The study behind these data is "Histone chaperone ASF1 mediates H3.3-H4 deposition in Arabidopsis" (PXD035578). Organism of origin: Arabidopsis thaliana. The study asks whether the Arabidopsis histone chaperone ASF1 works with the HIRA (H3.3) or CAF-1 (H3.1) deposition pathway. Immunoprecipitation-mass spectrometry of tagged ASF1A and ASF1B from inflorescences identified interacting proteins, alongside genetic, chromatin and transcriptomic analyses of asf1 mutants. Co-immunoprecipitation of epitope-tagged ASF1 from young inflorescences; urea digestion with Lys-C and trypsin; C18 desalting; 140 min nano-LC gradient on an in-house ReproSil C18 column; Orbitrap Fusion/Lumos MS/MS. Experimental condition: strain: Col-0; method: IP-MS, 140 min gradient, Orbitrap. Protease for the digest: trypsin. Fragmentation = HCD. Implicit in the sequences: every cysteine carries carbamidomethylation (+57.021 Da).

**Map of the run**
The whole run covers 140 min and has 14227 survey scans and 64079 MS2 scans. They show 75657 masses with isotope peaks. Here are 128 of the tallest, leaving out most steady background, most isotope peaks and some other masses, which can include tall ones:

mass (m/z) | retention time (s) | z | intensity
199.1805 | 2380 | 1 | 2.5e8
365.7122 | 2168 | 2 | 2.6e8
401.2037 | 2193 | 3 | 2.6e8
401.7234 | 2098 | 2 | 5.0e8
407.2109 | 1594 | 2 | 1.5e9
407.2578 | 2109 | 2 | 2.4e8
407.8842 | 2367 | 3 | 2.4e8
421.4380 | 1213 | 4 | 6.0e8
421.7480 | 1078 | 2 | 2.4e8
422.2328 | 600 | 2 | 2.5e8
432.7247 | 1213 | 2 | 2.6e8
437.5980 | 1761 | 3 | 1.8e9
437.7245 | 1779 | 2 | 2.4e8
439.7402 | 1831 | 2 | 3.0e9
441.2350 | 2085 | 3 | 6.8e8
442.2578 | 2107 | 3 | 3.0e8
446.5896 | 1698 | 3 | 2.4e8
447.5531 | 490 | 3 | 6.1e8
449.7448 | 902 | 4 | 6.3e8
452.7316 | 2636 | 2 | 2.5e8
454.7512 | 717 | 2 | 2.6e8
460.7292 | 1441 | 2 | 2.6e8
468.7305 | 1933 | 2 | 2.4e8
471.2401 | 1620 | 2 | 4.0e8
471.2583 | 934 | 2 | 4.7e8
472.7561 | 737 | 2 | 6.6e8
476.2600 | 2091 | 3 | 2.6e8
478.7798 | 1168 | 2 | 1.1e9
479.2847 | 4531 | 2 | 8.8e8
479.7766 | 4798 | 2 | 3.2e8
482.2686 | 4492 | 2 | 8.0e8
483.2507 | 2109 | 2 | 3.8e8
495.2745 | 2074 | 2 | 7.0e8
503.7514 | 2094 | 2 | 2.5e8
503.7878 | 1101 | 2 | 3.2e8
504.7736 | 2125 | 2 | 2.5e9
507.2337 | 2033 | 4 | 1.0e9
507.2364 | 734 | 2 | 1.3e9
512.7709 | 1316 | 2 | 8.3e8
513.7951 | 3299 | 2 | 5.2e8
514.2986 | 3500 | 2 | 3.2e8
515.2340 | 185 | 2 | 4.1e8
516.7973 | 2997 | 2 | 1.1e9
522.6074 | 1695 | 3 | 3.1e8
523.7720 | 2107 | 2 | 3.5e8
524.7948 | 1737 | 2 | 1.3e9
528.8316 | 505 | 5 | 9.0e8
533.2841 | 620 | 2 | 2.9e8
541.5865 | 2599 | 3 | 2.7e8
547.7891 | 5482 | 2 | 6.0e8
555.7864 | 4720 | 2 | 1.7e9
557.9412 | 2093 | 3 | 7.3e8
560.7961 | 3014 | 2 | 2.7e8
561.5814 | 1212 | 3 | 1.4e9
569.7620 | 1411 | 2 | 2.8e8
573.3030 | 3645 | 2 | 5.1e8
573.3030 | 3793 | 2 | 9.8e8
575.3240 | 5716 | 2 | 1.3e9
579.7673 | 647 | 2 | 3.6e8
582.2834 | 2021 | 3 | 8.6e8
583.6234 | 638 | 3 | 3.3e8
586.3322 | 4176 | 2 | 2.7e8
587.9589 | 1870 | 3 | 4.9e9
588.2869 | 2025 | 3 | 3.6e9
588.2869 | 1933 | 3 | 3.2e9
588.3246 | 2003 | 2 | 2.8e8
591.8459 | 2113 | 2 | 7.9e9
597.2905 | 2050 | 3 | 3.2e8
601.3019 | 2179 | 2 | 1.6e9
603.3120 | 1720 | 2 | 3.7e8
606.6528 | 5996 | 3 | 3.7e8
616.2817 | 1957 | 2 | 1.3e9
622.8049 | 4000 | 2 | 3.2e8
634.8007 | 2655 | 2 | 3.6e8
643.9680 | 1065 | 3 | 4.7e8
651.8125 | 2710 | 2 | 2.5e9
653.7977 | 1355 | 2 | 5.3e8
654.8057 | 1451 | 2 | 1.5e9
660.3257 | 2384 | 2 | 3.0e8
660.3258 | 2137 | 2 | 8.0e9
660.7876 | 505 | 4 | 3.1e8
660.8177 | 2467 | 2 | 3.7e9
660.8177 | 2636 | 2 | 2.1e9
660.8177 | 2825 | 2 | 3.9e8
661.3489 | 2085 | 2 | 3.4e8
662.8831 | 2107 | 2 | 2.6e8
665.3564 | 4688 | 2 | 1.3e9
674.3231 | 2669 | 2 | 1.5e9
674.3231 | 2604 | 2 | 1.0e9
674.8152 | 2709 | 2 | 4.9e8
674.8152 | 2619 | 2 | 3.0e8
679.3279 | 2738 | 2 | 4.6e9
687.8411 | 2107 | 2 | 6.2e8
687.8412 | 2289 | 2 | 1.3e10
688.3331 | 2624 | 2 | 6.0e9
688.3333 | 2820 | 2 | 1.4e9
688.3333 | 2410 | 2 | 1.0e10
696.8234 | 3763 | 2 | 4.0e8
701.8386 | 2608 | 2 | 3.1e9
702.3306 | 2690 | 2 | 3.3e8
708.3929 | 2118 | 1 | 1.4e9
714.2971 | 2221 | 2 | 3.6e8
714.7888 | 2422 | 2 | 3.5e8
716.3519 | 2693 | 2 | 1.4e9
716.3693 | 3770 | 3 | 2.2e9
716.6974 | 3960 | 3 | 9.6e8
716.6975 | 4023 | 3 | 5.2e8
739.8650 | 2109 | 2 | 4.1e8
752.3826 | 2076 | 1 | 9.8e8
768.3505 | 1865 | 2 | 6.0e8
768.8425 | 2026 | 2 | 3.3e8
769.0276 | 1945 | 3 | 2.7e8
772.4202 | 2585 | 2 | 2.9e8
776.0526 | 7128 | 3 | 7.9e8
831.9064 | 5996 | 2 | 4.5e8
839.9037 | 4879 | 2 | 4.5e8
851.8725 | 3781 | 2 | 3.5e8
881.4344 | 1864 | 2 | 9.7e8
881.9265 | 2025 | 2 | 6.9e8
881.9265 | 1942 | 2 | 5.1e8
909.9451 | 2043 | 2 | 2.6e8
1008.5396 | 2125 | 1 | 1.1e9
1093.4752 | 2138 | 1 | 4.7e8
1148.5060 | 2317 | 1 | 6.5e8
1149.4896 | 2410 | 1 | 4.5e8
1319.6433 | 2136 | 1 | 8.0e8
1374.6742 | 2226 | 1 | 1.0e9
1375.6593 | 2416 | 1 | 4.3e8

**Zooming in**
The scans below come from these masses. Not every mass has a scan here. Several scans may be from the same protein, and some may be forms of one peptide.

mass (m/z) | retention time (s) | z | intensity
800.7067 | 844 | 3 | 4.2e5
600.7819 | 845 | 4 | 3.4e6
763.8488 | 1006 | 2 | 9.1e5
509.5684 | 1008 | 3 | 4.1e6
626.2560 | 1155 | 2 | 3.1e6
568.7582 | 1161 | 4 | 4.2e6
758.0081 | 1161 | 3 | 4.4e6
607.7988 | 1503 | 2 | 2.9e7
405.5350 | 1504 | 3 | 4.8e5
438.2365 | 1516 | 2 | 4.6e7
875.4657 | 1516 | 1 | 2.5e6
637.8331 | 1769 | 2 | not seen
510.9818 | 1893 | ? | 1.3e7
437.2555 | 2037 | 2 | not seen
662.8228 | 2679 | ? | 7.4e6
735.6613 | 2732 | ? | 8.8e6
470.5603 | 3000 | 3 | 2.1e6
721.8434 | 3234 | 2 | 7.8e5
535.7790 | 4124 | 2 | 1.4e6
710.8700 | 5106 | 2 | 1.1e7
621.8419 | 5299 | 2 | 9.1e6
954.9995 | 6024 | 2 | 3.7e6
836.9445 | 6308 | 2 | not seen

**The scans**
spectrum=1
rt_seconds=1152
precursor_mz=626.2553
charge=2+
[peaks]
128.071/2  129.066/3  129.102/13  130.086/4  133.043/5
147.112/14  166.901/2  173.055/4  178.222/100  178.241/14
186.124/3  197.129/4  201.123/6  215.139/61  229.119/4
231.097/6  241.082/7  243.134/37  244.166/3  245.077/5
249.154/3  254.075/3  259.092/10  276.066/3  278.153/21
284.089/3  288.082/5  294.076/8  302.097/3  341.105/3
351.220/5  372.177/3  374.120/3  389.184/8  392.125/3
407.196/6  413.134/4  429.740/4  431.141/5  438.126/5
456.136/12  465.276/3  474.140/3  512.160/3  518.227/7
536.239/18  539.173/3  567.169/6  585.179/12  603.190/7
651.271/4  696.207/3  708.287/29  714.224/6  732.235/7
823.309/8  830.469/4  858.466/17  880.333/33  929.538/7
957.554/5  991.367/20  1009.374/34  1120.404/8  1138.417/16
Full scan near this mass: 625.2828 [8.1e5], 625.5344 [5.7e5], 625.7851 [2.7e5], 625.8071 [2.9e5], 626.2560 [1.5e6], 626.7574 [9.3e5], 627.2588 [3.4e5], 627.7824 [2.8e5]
Top candidate: LEEGDGDEEMK (prob. 0.99)
Protein: Putative rRNA methyltransferase (AT9943_LOCUS16665, A0A7G2F2G4)
Fragment ions: 129.102 = y1-H2O, 130.086 = y1-NH3, 147.112 = y1, 173.055 = int GD, 215.139 = a2, 231.097 = int EE-CO, 241.082 = int EE-H2O, 243.134 = b2, 245.077 = int DE, 259.092 = int EE, 278.153 = y2, 284.089 = int EGD-H2O, 288.082 = int DGD, 302.097 = int EGD, 372.177 = b3, 374.120 = int DEE, 389.184 = y3-H2O, 407.196 = y3, 431.141 = int EEGD, 518.227 = y4-H2O, 536.239 = y4, 651.271 = y5, 708.287 = y6, 823.309 = y7, 880.333 = y8, 991.367 = y9-H2O, 1009.374 = y9, 1120.404 = y10-H2O, 1138.417 = y10

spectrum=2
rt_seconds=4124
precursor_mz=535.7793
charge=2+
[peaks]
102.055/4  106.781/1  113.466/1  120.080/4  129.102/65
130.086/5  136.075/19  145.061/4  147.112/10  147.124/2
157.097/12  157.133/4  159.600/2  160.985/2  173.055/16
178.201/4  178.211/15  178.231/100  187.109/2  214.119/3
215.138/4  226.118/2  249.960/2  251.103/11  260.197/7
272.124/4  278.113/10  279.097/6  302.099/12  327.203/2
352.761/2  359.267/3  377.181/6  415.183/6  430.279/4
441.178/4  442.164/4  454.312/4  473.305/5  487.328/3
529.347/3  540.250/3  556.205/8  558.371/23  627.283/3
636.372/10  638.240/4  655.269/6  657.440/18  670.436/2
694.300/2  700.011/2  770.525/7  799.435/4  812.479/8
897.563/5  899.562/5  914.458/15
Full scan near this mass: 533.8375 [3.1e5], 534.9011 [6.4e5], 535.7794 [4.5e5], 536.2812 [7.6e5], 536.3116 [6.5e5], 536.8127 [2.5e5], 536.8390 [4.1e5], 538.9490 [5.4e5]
Top candidate: GVDYYNVLK (prob. 0.99)
Protein: Putative heat-shock protein (Q8LAU1)
Fragment ions: 129.102 = a2, 130.086 = y1-NH3, 136.075 = imm(Y), 147.112 = y1, 157.097 = b2, 260.197 = y2, 272.124 = b3, 327.203 = int NVL, 359.267 = y3, 377.181 = int YNV, 441.178 = int YYN, 442.164 = int DYY, 473.305 = y4, 556.205 = int DYYN, 636.372 = y5, 799.435 = y6, 914.458 = y7

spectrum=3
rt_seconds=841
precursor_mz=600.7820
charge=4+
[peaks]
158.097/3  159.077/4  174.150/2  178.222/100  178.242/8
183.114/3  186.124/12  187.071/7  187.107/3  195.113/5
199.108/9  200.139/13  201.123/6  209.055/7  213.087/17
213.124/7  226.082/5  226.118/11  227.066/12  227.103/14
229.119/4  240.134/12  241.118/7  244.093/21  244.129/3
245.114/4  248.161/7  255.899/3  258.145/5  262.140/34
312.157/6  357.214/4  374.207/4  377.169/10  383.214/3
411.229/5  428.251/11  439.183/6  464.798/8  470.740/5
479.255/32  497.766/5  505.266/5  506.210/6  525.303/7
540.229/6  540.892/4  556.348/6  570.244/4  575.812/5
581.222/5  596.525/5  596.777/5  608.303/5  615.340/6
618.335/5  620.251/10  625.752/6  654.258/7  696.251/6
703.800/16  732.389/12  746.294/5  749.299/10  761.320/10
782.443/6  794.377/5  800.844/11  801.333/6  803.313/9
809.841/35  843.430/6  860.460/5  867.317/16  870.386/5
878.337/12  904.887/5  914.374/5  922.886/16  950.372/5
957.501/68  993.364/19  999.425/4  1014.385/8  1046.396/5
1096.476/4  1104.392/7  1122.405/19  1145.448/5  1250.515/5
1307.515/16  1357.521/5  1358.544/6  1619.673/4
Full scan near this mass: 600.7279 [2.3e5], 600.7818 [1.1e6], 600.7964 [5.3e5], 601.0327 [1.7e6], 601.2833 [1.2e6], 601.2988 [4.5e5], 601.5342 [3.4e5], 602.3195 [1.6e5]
Top candidate: KEVAKPEPDVGKEDEENEDDK (prob. 0.99)
Protein: Putative rRNA methyltransferase (AT9943_LOCUS16665, A0A7G2F2G4)
Fragment ions: 186.124 = b5+++, 240.134 = b2-H2O, 241.118 = b2-NH3, 244.129 = y2-H2O, 245.114 = y2-NH3, 258.145 = b2, 262.140 = y2, 312.157 = int PDV, 357.214 = b3, 377.169 = y3, 383.214 = b7-NH3++, 411.229 = b4-NH3, 428.251 = b4, 439.183 = int PEPD, 497.766 = b9++, 506.210 = y4, 540.229 = y14+++, 556.348 = b5, 575.812 = b11++, 596.525 = precursor-NH3++++, 596.777 = precursor-NH3++++ 13C, 620.251 = y5, 625.752 = y10++, 654.258 = y11++, 703.800 = y12++, 749.299 = y6, 761.320 = y13++, 782.443 = b7, 800.844 = y14-H2O++, 801.333 = y14-NH3++, 809.841 = y14++, 878.337 = y7, 914.374 = y16-NH3++, 922.886 = y16++, 993.364 = y8, 1104.392 = y9-H2O, 1122.405 = y9, 1250.515 = y10, 1307.515 = y11

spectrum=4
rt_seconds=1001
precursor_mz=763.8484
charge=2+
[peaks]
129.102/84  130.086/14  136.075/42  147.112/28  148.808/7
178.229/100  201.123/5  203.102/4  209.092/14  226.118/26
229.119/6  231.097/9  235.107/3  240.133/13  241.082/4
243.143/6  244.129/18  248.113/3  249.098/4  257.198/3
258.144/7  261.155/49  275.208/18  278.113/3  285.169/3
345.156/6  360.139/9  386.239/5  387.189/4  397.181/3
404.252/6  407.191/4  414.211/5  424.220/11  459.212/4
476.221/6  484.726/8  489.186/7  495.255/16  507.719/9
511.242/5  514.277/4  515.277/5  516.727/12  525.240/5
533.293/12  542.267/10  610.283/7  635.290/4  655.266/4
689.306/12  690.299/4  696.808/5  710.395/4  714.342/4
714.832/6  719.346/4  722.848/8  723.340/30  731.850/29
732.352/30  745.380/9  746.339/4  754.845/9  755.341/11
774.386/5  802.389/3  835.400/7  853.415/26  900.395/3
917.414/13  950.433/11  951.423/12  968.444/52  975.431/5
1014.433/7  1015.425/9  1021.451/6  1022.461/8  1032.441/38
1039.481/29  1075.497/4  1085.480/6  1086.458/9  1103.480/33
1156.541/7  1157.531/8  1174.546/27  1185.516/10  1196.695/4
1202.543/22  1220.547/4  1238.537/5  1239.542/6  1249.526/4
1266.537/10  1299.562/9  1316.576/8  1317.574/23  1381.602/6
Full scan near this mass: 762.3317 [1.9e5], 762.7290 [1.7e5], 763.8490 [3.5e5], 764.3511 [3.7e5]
Top candidate: QREQM(+15.99)LDDAYNK (prob. 0.99)
Protein: Putative rRNA methyltransferase (AT9943_LOCUS16665, A0A7G2F2G4)
Fragment ions: 129.102 = y1-H2O, 130.086 = y1-NH3, 136.075 = imm(Y), 147.112 = y1, 244.129 = y2-NH3, 261.155 = y2, 285.169 = b2, 397.181 = b3-NH3, 407.191 = y3-NH3, 414.211 = b3, 424.220 = y3, 459.212 = b7++, 495.255 = y4, 507.719 = b8-H2O++, 514.277 = a4, 516.727 = b8++, 525.240 = b4-NH3, 542.267 = b4, 610.283 = y5, 689.306 = b5, 731.850 = precursor-CH4SO++, 732.352 = precursor-CH4SO++ 13C, 754.845 = precursor-H2O++, 755.341 = precursor-NH3++, 802.389 = b6, 853.415 = b7-CH4SO, 900.395 = b7-NH3, 917.414 = b7, 968.444 = b8-CH4SO, 1014.433 = b8-H2O, 1015.425 = b8-NH3, 1032.441 = b8, 1039.481 = b9-CH4SO, 1085.480 = b9-H2O, 1086.458 = b9-NH3, 1103.480 = b9, 1202.543 = b10-CH4SO, 1249.526 = b10-NH3, 1266.537 = b10, 1381.602 = y11-NH3

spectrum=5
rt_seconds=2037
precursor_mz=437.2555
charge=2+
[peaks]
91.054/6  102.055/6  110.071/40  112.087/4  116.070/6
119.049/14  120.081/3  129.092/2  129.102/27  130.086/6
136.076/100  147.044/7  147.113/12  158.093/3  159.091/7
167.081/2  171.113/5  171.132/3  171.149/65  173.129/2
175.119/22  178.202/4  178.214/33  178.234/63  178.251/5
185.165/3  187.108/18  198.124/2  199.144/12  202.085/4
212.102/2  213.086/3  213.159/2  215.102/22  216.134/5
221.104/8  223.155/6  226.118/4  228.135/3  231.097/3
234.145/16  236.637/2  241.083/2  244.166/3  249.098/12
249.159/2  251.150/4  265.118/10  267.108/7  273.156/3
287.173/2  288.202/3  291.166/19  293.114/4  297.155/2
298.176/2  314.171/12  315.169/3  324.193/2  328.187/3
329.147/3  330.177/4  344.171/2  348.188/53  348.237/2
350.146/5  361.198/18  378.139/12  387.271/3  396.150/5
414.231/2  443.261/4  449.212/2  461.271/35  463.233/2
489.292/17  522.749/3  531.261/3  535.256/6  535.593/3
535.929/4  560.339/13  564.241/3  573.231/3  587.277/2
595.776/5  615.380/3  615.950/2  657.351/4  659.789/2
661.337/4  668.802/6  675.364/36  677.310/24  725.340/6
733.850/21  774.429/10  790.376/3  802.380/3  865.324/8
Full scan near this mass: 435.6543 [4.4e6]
Top candidate: VVDVLGGSK (prob. 0.99)
Protein: Putative rRNA methyltransferase (AT9943_LOCUS16665, A0A7G2F2G4)
Fragment ions: 129.102 = y1-H2O, 130.086 = y1-NH3, 147.113 = y1, 171.149 = a2, 199.144 = b2, 216.134 = y2-H2O, 228.135 = int LGG, 234.145 = y2, 273.156 = y3-H2O, 291.166 = y3, 314.171 = b3, 328.187 = int DVL, 330.177 = y4-H2O, 348.188 = y4, 443.261 = y5-H2O, 461.271 = y5, 560.339 = y6, 657.351 = y7-H2O, 675.364 = y7, 774.429 = y8

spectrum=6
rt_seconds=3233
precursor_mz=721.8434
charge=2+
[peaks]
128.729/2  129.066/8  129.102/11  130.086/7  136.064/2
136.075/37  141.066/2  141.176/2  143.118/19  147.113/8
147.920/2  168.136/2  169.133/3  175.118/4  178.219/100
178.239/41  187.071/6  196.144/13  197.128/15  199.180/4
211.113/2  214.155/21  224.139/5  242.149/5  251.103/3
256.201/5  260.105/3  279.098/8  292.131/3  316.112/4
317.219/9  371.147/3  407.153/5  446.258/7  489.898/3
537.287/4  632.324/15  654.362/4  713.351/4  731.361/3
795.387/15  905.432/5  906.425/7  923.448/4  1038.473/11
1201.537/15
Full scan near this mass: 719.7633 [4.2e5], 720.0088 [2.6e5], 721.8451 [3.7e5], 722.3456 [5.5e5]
Top candidate: QIYDQYGEEGLK (prob. 0.99)
Protein: Putative heat-shock protein (Q8LAU1)
Fragment ions: 129.102 = y1-H2O, 130.086 = y1-NH3, 136.075 = imm(Y), 147.113 = y1, 214.155 = a2, 224.139 = b2-H2O, 242.149 = b2, 316.112 = int GEE, 317.219 = y3, 407.153 = int YDQ, 446.258 = y4, 632.324 = y6, 795.387 = y7, 905.432 = y8-H2O, 906.425 = y8-NH3, 923.448 = y8, 1038.473 = y9, 1201.537 = y10

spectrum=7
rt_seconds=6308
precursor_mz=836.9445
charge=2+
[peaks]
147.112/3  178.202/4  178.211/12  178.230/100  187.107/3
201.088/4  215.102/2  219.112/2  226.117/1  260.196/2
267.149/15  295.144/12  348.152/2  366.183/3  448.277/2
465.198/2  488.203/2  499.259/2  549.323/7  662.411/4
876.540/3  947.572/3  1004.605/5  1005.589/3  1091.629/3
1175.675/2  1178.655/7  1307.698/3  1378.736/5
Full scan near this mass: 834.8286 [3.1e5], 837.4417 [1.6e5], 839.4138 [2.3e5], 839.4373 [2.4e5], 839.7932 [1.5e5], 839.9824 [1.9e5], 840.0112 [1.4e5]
Top candidate: FFAESSGATLLTSTLK (prob. 0.99)
Protein: Alpha-L-arabinofuranosidase 1 (ASD1, Q9SG80)
Fragment ions: 147.112 = y1, 260.196 = y2, 267.149 = a2, 295.144 = b2, 348.152 = int FAE, 366.183 = b3, 448.277 = y4, 549.323 = y5, 662.411 = y6, 876.540 = y8, 947.572 = y9, 1004.605 = y10, 1091.629 = y11, 1178.655 = y12, 1307.698 = y13, 1378.736 = y14

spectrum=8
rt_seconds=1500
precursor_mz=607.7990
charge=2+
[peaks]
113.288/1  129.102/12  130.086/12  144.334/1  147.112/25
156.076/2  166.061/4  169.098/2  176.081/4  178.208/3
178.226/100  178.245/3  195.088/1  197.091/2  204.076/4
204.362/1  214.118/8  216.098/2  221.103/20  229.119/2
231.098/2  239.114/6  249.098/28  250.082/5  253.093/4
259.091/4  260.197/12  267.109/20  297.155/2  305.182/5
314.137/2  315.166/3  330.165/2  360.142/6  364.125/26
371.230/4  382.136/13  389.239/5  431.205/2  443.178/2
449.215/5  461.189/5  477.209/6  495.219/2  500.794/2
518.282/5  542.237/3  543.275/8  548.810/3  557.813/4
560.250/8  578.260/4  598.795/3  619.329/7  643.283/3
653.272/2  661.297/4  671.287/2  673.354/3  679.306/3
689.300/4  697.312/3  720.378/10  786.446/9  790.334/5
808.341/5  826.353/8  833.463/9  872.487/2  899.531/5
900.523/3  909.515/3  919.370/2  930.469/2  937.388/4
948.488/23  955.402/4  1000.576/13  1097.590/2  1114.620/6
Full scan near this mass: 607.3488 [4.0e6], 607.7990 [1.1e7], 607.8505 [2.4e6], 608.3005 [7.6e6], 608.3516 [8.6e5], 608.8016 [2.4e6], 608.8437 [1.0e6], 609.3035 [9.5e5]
Top candidate: EHDLTTEEIK (prob. 0.99)
Protein: Putative rRNA methyltransferase (AT9943_LOCUS16665, A0A7G2F2G4)
Fragment ions: 129.102 = y1-H2O, 130.086 = y1-NH3, 147.112 = y1, 229.119 = int DL, 231.098 = int TE, 239.114 = a2, 249.098 = b2-H2O, 253.093 = int HD, 259.091 = int EE, 260.197 = y2, 267.109 = b2, 330.165 = int DLT, 360.142 = int TEE, 364.125 = b3-H2O, 371.230 = y3-H2O, 382.136 = b3, 389.239 = y3, 461.189 = int TTEE, 477.209 = b4-H2O, 495.219 = b4, 518.282 = y4, 543.275 = y9++, 578.260 = b5-H2O, 598.795 = precursor-H2O++, 619.329 = y5, 679.306 = b6-H2O, 697.312 = b6, 720.378 = y6, 808.341 = b7-H2O, 826.353 = b7, 833.463 = y7, 930.469 = y8-H2O, 937.388 = b8-H2O, 948.488 = y8, 955.402 = b8
Further peaks fit a co-eluting peptide: VNTLIRPDGTK/2 at m/z 607.35, with 214.118 = b2, 305.182 = y3, 315.166 = b3, 786.446 = y7, 899.531 = y8, 909.515 = b8, 1000.576 = y9, 1114.620 = y10

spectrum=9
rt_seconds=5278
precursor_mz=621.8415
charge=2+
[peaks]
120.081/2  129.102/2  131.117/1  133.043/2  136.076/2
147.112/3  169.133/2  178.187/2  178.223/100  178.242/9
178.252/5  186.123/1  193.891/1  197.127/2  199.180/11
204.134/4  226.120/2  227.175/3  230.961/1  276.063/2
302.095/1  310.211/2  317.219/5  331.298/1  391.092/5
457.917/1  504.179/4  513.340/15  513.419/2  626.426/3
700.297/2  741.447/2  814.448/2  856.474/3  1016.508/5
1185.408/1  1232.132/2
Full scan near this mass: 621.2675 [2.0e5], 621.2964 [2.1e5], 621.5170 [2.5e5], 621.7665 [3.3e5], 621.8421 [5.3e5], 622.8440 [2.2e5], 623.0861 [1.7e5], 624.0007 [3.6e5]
Top candidate: ILCDDLPVLGK (prob. 0.99)
Protein: Putative rRNA methyltransferase (AT9943_LOCUS16665, A0A7G2F2G4)
Fragment ions: 129.102 = y1-H2O, 133.043 = imm(C(cam)), 147.112 = y1, 186.123 = y2-H2O, 199.180 = a2, 204.134 = y2, 227.175 = b2, 310.211 = int LPV, 317.219 = y3, 391.092 = int CDD, 504.179 = int LCDD, 513.340 = y5, 626.426 = y6, 741.447 = y7, 856.474 = y8, 1016.508 = y9

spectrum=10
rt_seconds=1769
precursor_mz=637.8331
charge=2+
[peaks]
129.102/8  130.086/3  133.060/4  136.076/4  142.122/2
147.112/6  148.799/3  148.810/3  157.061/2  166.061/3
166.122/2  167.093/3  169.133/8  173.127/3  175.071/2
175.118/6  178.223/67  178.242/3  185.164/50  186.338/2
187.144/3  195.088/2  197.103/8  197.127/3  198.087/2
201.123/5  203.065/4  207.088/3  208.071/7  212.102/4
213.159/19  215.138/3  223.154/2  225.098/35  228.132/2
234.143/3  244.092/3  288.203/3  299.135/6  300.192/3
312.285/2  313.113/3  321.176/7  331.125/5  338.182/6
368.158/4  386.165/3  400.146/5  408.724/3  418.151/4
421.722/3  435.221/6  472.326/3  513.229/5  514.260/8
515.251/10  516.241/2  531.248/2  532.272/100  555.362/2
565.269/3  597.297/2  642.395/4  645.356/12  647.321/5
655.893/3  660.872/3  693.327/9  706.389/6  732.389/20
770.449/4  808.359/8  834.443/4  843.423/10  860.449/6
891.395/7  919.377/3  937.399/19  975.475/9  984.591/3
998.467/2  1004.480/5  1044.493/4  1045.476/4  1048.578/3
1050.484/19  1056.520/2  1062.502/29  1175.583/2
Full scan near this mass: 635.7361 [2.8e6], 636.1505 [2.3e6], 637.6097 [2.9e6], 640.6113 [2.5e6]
Top candidate: VLSDQSLPNSSK (prob. 0.99)
Protein: Putative rRNA methyltransferase (AT9943_LOCUS16665, A0A7G2F2G4)
Fragment ions: 129.102 = y1-H2O, 130.086 = y1-NH3, 147.112 = y1, 157.061 = int SS-H2O, 173.127 = int LS-CO, 175.071 = int SS, 185.164 = a2, 201.123 = int LS, 203.065 = int SD, 212.102 = int PN, 213.159 = b2, 234.143 = y2, 244.092 = int DQ, 299.135 = int PNS, 300.192 = b3, 313.113 = int SDQ-H2O, 321.176 = y3, 331.125 = int SDQ, 386.165 = int PNSS, 421.722 = y8-H2O++, 435.221 = y4, 514.260 = y5-H2O, 515.251 = y5-NH3, 532.272 = y5, 645.356 = y6, 732.389 = y7, 843.423 = y8-NH3, 860.449 = y8, 975.475 = y9, 1044.493 = y10-H2O, 1045.476 = y10-NH3, 1062.502 = y10, 1175.583 = y11

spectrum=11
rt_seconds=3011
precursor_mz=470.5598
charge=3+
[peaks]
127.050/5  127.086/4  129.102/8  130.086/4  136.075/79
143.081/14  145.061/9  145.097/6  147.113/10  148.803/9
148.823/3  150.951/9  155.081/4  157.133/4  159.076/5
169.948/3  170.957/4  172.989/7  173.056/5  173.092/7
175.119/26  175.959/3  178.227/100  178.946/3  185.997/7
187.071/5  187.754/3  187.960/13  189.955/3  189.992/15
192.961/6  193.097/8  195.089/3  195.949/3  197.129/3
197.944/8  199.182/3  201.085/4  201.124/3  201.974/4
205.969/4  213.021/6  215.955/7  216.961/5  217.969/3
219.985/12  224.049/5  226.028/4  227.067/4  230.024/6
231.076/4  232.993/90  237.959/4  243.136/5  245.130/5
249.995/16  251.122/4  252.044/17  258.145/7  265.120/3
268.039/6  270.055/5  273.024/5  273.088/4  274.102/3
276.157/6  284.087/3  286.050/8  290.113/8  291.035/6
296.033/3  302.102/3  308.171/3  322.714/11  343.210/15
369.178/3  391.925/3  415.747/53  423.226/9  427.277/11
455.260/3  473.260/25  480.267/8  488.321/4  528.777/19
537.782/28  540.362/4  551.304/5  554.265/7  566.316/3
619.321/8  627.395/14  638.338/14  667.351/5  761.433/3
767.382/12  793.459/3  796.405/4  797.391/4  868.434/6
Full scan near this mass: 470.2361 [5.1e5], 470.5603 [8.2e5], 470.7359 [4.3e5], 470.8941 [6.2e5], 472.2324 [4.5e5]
Top candidate: DGYEDGESILRR (prob. 0.99)
Protein: Putative rRNA methyltransferase (AT9943_LOCUS16665, A0A7G2F2G4)
Fragment ions: 136.075 = imm(Y), 145.061 = a2, 173.056 = b2, 175.119 = y1, 274.102 = int GES, 322.714 = y5++, 415.747 = y7++, 427.277 = y3-NH3, 473.260 = y8++, 528.777 = y9-H2O++, 537.782 = y9++, 540.362 = y4-NH3, 627.395 = y5-NH3

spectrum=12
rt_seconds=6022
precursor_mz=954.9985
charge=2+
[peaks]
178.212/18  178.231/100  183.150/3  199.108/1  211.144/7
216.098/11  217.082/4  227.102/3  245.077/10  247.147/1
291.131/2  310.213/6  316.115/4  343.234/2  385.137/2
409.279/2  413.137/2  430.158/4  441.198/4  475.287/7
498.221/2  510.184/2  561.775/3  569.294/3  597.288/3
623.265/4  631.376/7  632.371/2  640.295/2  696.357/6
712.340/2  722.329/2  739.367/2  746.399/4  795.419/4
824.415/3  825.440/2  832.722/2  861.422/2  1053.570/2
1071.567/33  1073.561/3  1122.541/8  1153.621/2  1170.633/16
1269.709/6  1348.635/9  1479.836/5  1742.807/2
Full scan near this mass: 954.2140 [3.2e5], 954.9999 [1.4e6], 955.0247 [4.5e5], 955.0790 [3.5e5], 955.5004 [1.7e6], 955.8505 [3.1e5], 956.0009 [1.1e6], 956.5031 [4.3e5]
Top candidate: DEANPLVVPLDDGVVQTK (prob. 0.99)
Protein: Putative rRNA methyltransferase (AT9943_LOCUS16665, A0A7G2F2G4)
Fragment ions: 217.082 = a2, 245.077 = b2, 310.213 = int PLV, 316.115 = b3, 409.279 = int PLVV, 413.137 = b4-NH3, 430.158 = b4, 441.198 = int PLDD, 475.287 = y4, 498.221 = int PLDDG, 510.184 = b5-NH3, 597.288 = int PLDDGV, 623.265 = b6-NH3, 631.376 = y6, 640.295 = b6, 722.329 = b7-NH3, 739.367 = b7, 746.399 = y7, 861.422 = y8, 1053.570 = y10-H2O, 1071.567 = y10, 1153.621 = y11-NH3, 1170.633 = y11, 1269.709 = y12, 1479.836 = y14

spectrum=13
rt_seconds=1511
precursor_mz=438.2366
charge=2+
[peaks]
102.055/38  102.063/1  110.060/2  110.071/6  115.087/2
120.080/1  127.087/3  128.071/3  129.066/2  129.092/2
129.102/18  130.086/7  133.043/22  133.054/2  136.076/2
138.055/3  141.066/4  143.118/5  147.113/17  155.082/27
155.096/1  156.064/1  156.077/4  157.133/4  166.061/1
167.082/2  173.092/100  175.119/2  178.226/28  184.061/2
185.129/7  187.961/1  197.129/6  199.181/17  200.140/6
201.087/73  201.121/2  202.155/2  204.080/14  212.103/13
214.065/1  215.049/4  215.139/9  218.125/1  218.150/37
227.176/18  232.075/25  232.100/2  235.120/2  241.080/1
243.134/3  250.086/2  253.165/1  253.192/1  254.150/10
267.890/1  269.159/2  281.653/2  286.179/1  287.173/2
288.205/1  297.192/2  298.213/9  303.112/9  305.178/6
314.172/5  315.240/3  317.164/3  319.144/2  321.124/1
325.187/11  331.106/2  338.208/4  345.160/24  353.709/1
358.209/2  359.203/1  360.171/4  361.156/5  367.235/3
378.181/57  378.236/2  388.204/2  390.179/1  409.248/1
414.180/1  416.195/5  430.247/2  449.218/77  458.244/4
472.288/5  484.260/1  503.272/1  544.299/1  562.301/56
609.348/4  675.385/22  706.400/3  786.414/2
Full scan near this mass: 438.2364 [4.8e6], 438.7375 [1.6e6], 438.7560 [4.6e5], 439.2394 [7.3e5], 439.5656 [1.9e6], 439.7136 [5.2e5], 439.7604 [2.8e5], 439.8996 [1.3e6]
Top candidate: AEILACAK (prob. 0.99)
Protein: Putative rRNA methyltransferase (AT9943_LOCUS16665, A0A7G2F2G4)
Fragment ions: 102.055 = imm(E), 129.102 = y1-H2O, 130.086 = y1-NH3, 133.043 = imm(C(cam)), 147.113 = y1, 157.133 = int LA-CO, 173.092 = a2, 185.129 = int LA, 199.181 = int IL-CO, 200.140 = y2-H2O, 201.087 = b2, 201.121 = y2-NH3, 204.080 = int AC-CO, 215.139 = int EI-CO, 218.150 = y2, 227.176 = int IL, 232.075 = int AC, 243.134 = int EI, 281.653 = y5++, 286.179 = a3, 298.213 = int ILA, 303.112 = int ACA, 314.172 = b3, 345.160 = int LAC, 360.171 = y3-H2O, 361.156 = y3-NH3, 378.181 = y3, 409.248 = b4-H2O, 416.195 = int LACA, 449.218 = y4, 458.244 = int ILAC, 562.301 = y5, 675.385 = y6, 786.414 = y7-H2O

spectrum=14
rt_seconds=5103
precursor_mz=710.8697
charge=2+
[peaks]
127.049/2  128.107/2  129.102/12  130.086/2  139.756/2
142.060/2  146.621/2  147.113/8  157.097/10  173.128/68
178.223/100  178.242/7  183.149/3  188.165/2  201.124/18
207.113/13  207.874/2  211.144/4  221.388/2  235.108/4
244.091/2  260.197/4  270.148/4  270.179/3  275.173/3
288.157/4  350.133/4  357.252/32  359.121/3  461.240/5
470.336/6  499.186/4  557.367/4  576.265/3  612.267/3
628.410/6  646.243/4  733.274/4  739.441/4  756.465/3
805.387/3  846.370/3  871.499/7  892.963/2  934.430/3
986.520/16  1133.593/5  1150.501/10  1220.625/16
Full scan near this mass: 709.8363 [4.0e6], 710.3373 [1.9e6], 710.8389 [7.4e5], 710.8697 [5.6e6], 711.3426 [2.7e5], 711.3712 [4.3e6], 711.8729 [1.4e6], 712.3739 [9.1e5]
Top candidate: SISFDDQASLPLK (prob. 0.99)
Protein: Putative rRNA methyltransferase (AT9943_LOCUS16665, A0A7G2F2G4)
Fragment ions: 129.102 = y1-H2O, 130.086 = y1-NH3, 147.113 = y1, 173.128 = a2, 183.149 = int LP-CO, 201.124 = b2, 207.113 = int SF-CO, 211.144 = int LP, 235.108 = int SF, 260.197 = y2, 270.148 = b3-H2O, 288.157 = b3, 357.252 = y3, 359.121 = int DDQ, 470.336 = y4, 557.367 = y5, 628.410 = y6, 739.441 = y7-NH3, 756.465 = y7, 846.370 = b8-H2O, 871.499 = y8, 986.520 = y9, 1133.593 = y10, 1220.625 = y11

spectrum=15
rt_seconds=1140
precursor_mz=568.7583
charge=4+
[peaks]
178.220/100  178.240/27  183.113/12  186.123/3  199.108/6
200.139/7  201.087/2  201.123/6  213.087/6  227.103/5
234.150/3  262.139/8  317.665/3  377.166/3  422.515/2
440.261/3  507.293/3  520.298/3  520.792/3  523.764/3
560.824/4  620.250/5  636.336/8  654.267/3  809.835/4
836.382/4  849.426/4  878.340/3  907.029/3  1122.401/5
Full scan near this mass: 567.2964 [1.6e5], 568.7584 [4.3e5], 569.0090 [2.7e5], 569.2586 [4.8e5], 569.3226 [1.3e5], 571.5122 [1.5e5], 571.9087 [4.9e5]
Compared with scan 3, this peptide measures about 128.09 Da lighter. Recurring here: scan 3's y2, y3, y5, y7, y9, y11++ and y14++.
Top candidate: EVAKPEPDVGKEDEENEDDK (prob. 0.90)
Protein: Putative rRNA methyltransferase (AT9943_LOCUS16665, A0A7G2F2G4)
Fragment ions: 201.123 = a2, 262.139 = y2, 377.166 = y3, 507.293 = b5-H2O, 620.250 = y5, 636.336 = b6-H2O, 654.267 = y11++, 809.835 = y14++, 878.340 = y7, 1122.401 = y9

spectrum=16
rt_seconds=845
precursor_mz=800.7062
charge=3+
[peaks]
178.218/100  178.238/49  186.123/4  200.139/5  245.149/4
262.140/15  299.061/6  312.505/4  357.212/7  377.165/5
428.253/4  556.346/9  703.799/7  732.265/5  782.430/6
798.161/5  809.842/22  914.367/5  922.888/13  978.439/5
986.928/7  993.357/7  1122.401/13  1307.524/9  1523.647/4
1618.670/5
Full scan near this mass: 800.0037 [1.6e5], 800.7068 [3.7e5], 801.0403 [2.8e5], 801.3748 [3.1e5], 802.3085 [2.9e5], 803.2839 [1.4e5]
The same neutral mass as scan 3, at another charge and at about the same time. The peaks in common include scan 3's y2, y3, y8, y9, y11, y12++, y14++ and y16++.
Top candidate: KEVAKPEPDVGKEDEENEDDK (prob. 0.99)
Protein: Putative rRNA methyltransferase (AT9943_LOCUS16665, A0A7G2F2G4)
Fragment ions: 186.123 = int GK, 200.139 = int AK, 262.140 = y2, 357.212 = b3, 377.165 = y3, 428.253 = b4, 556.346 = b5, 703.799 = y12++, 732.265 = y6-NH3, 782.430 = b7, 809.842 = y14++, 914.367 = y16-NH3++, 922.888 = y16++, 978.439 = y17-NH3++, 986.928 = y17++, 993.357 = y8, 1122.401 = y9, 1307.524 = y11, 1618.670 = y14

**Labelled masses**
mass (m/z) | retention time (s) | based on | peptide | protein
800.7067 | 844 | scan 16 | KEVAKPEPDVGKEDEENEDDK | Putative rRNA methyltransferase (A0A7G2F2G4)
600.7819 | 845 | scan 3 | KEVAKPEPDVGKEDEENEDDK | Putative rRNA methyltransferase (A0A7G2F2G4)
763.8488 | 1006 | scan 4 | QREQM(+15.99)LDDAYNK | Putative rRNA methyltransferase (A0A7G2F2G4)
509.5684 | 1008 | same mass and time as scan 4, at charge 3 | QREQM(+15.99)LDDAYNK | Putative rRNA methyltransferase (A0A7G2F2G4)
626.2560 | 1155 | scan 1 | LEEGDGDEEMK | Putative rRNA methyltransferase (A0A7G2F2G4)
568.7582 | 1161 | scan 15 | EVAKPEPDVGKEDEENEDDK | Putative rRNA methyltransferase (A0A7G2F2G4)
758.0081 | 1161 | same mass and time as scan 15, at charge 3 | EVAKPEPDVGKEDEENEDDK | Putative rRNA methyltransferase (A0A7G2F2G4)
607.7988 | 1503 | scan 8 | EHDLTTEEIK | Putative rRNA methyltransferase (A0A7G2F2G4)
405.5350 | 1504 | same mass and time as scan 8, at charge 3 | EHDLTTEEIK | Putative rRNA methyltransferase (A0A7G2F2G4)
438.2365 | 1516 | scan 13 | AEILACAK | Putative rRNA methyltransferase (A0A7G2F2G4)
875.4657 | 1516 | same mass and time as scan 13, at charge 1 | AEILACAK | Putative rRNA methyltransferase (A0A7G2F2G4)
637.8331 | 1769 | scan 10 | VLSDQSLPNSSK | Putative rRNA methyltransferase (A0A7G2F2G4)
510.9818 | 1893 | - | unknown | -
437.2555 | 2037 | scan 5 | VVDVLGGSK | Putative rRNA methyltransferase (A0A7G2F2G4)
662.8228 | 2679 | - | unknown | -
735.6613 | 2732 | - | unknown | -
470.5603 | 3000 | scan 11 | DGYEDGESILRR | Putative rRNA methyltransferase (A0A7G2F2G4)
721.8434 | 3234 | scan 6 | QIYDQYGEEGLK | Putative heat-shock protein (Q8LAU1)
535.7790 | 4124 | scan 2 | GVDYYNVLK | Putative heat-shock protein (Q8LAU1)
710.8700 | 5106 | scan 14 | SISFDDQASLPLK | Putative rRNA methyltransferase (A0A7G2F2G4)
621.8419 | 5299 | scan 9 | ILCDDLPVLGK | Putative rRNA methyltransferase (A0A7G2F2G4)
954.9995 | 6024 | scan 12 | DEANPLVVPLDDGVVQTK | Putative rRNA methyltransferase (A0A7G2F2G4)
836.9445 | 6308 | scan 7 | FFAESSGATLLTSTLK | ASD1

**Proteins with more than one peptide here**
- Scans 1, 3, 4, 5, 8, 9, 10, 11, 12, 13, 14, 15 and 16: 12 peptides of Putative rRNA methyltransferase (AT9943_LOCUS16665, A0A7G2F2G4). These scans cover residues 228-236, 242-253, 275-308, 349-369, 513-523, 535-552, 607-618, 647-654 and 661-672 of its 1516 residues.
- Scans 2 and 6: 2 peptides of Putative heat-shock protein (Q8LAU1). These scans cover residues 2-10 and 64-75 of its 349 residues.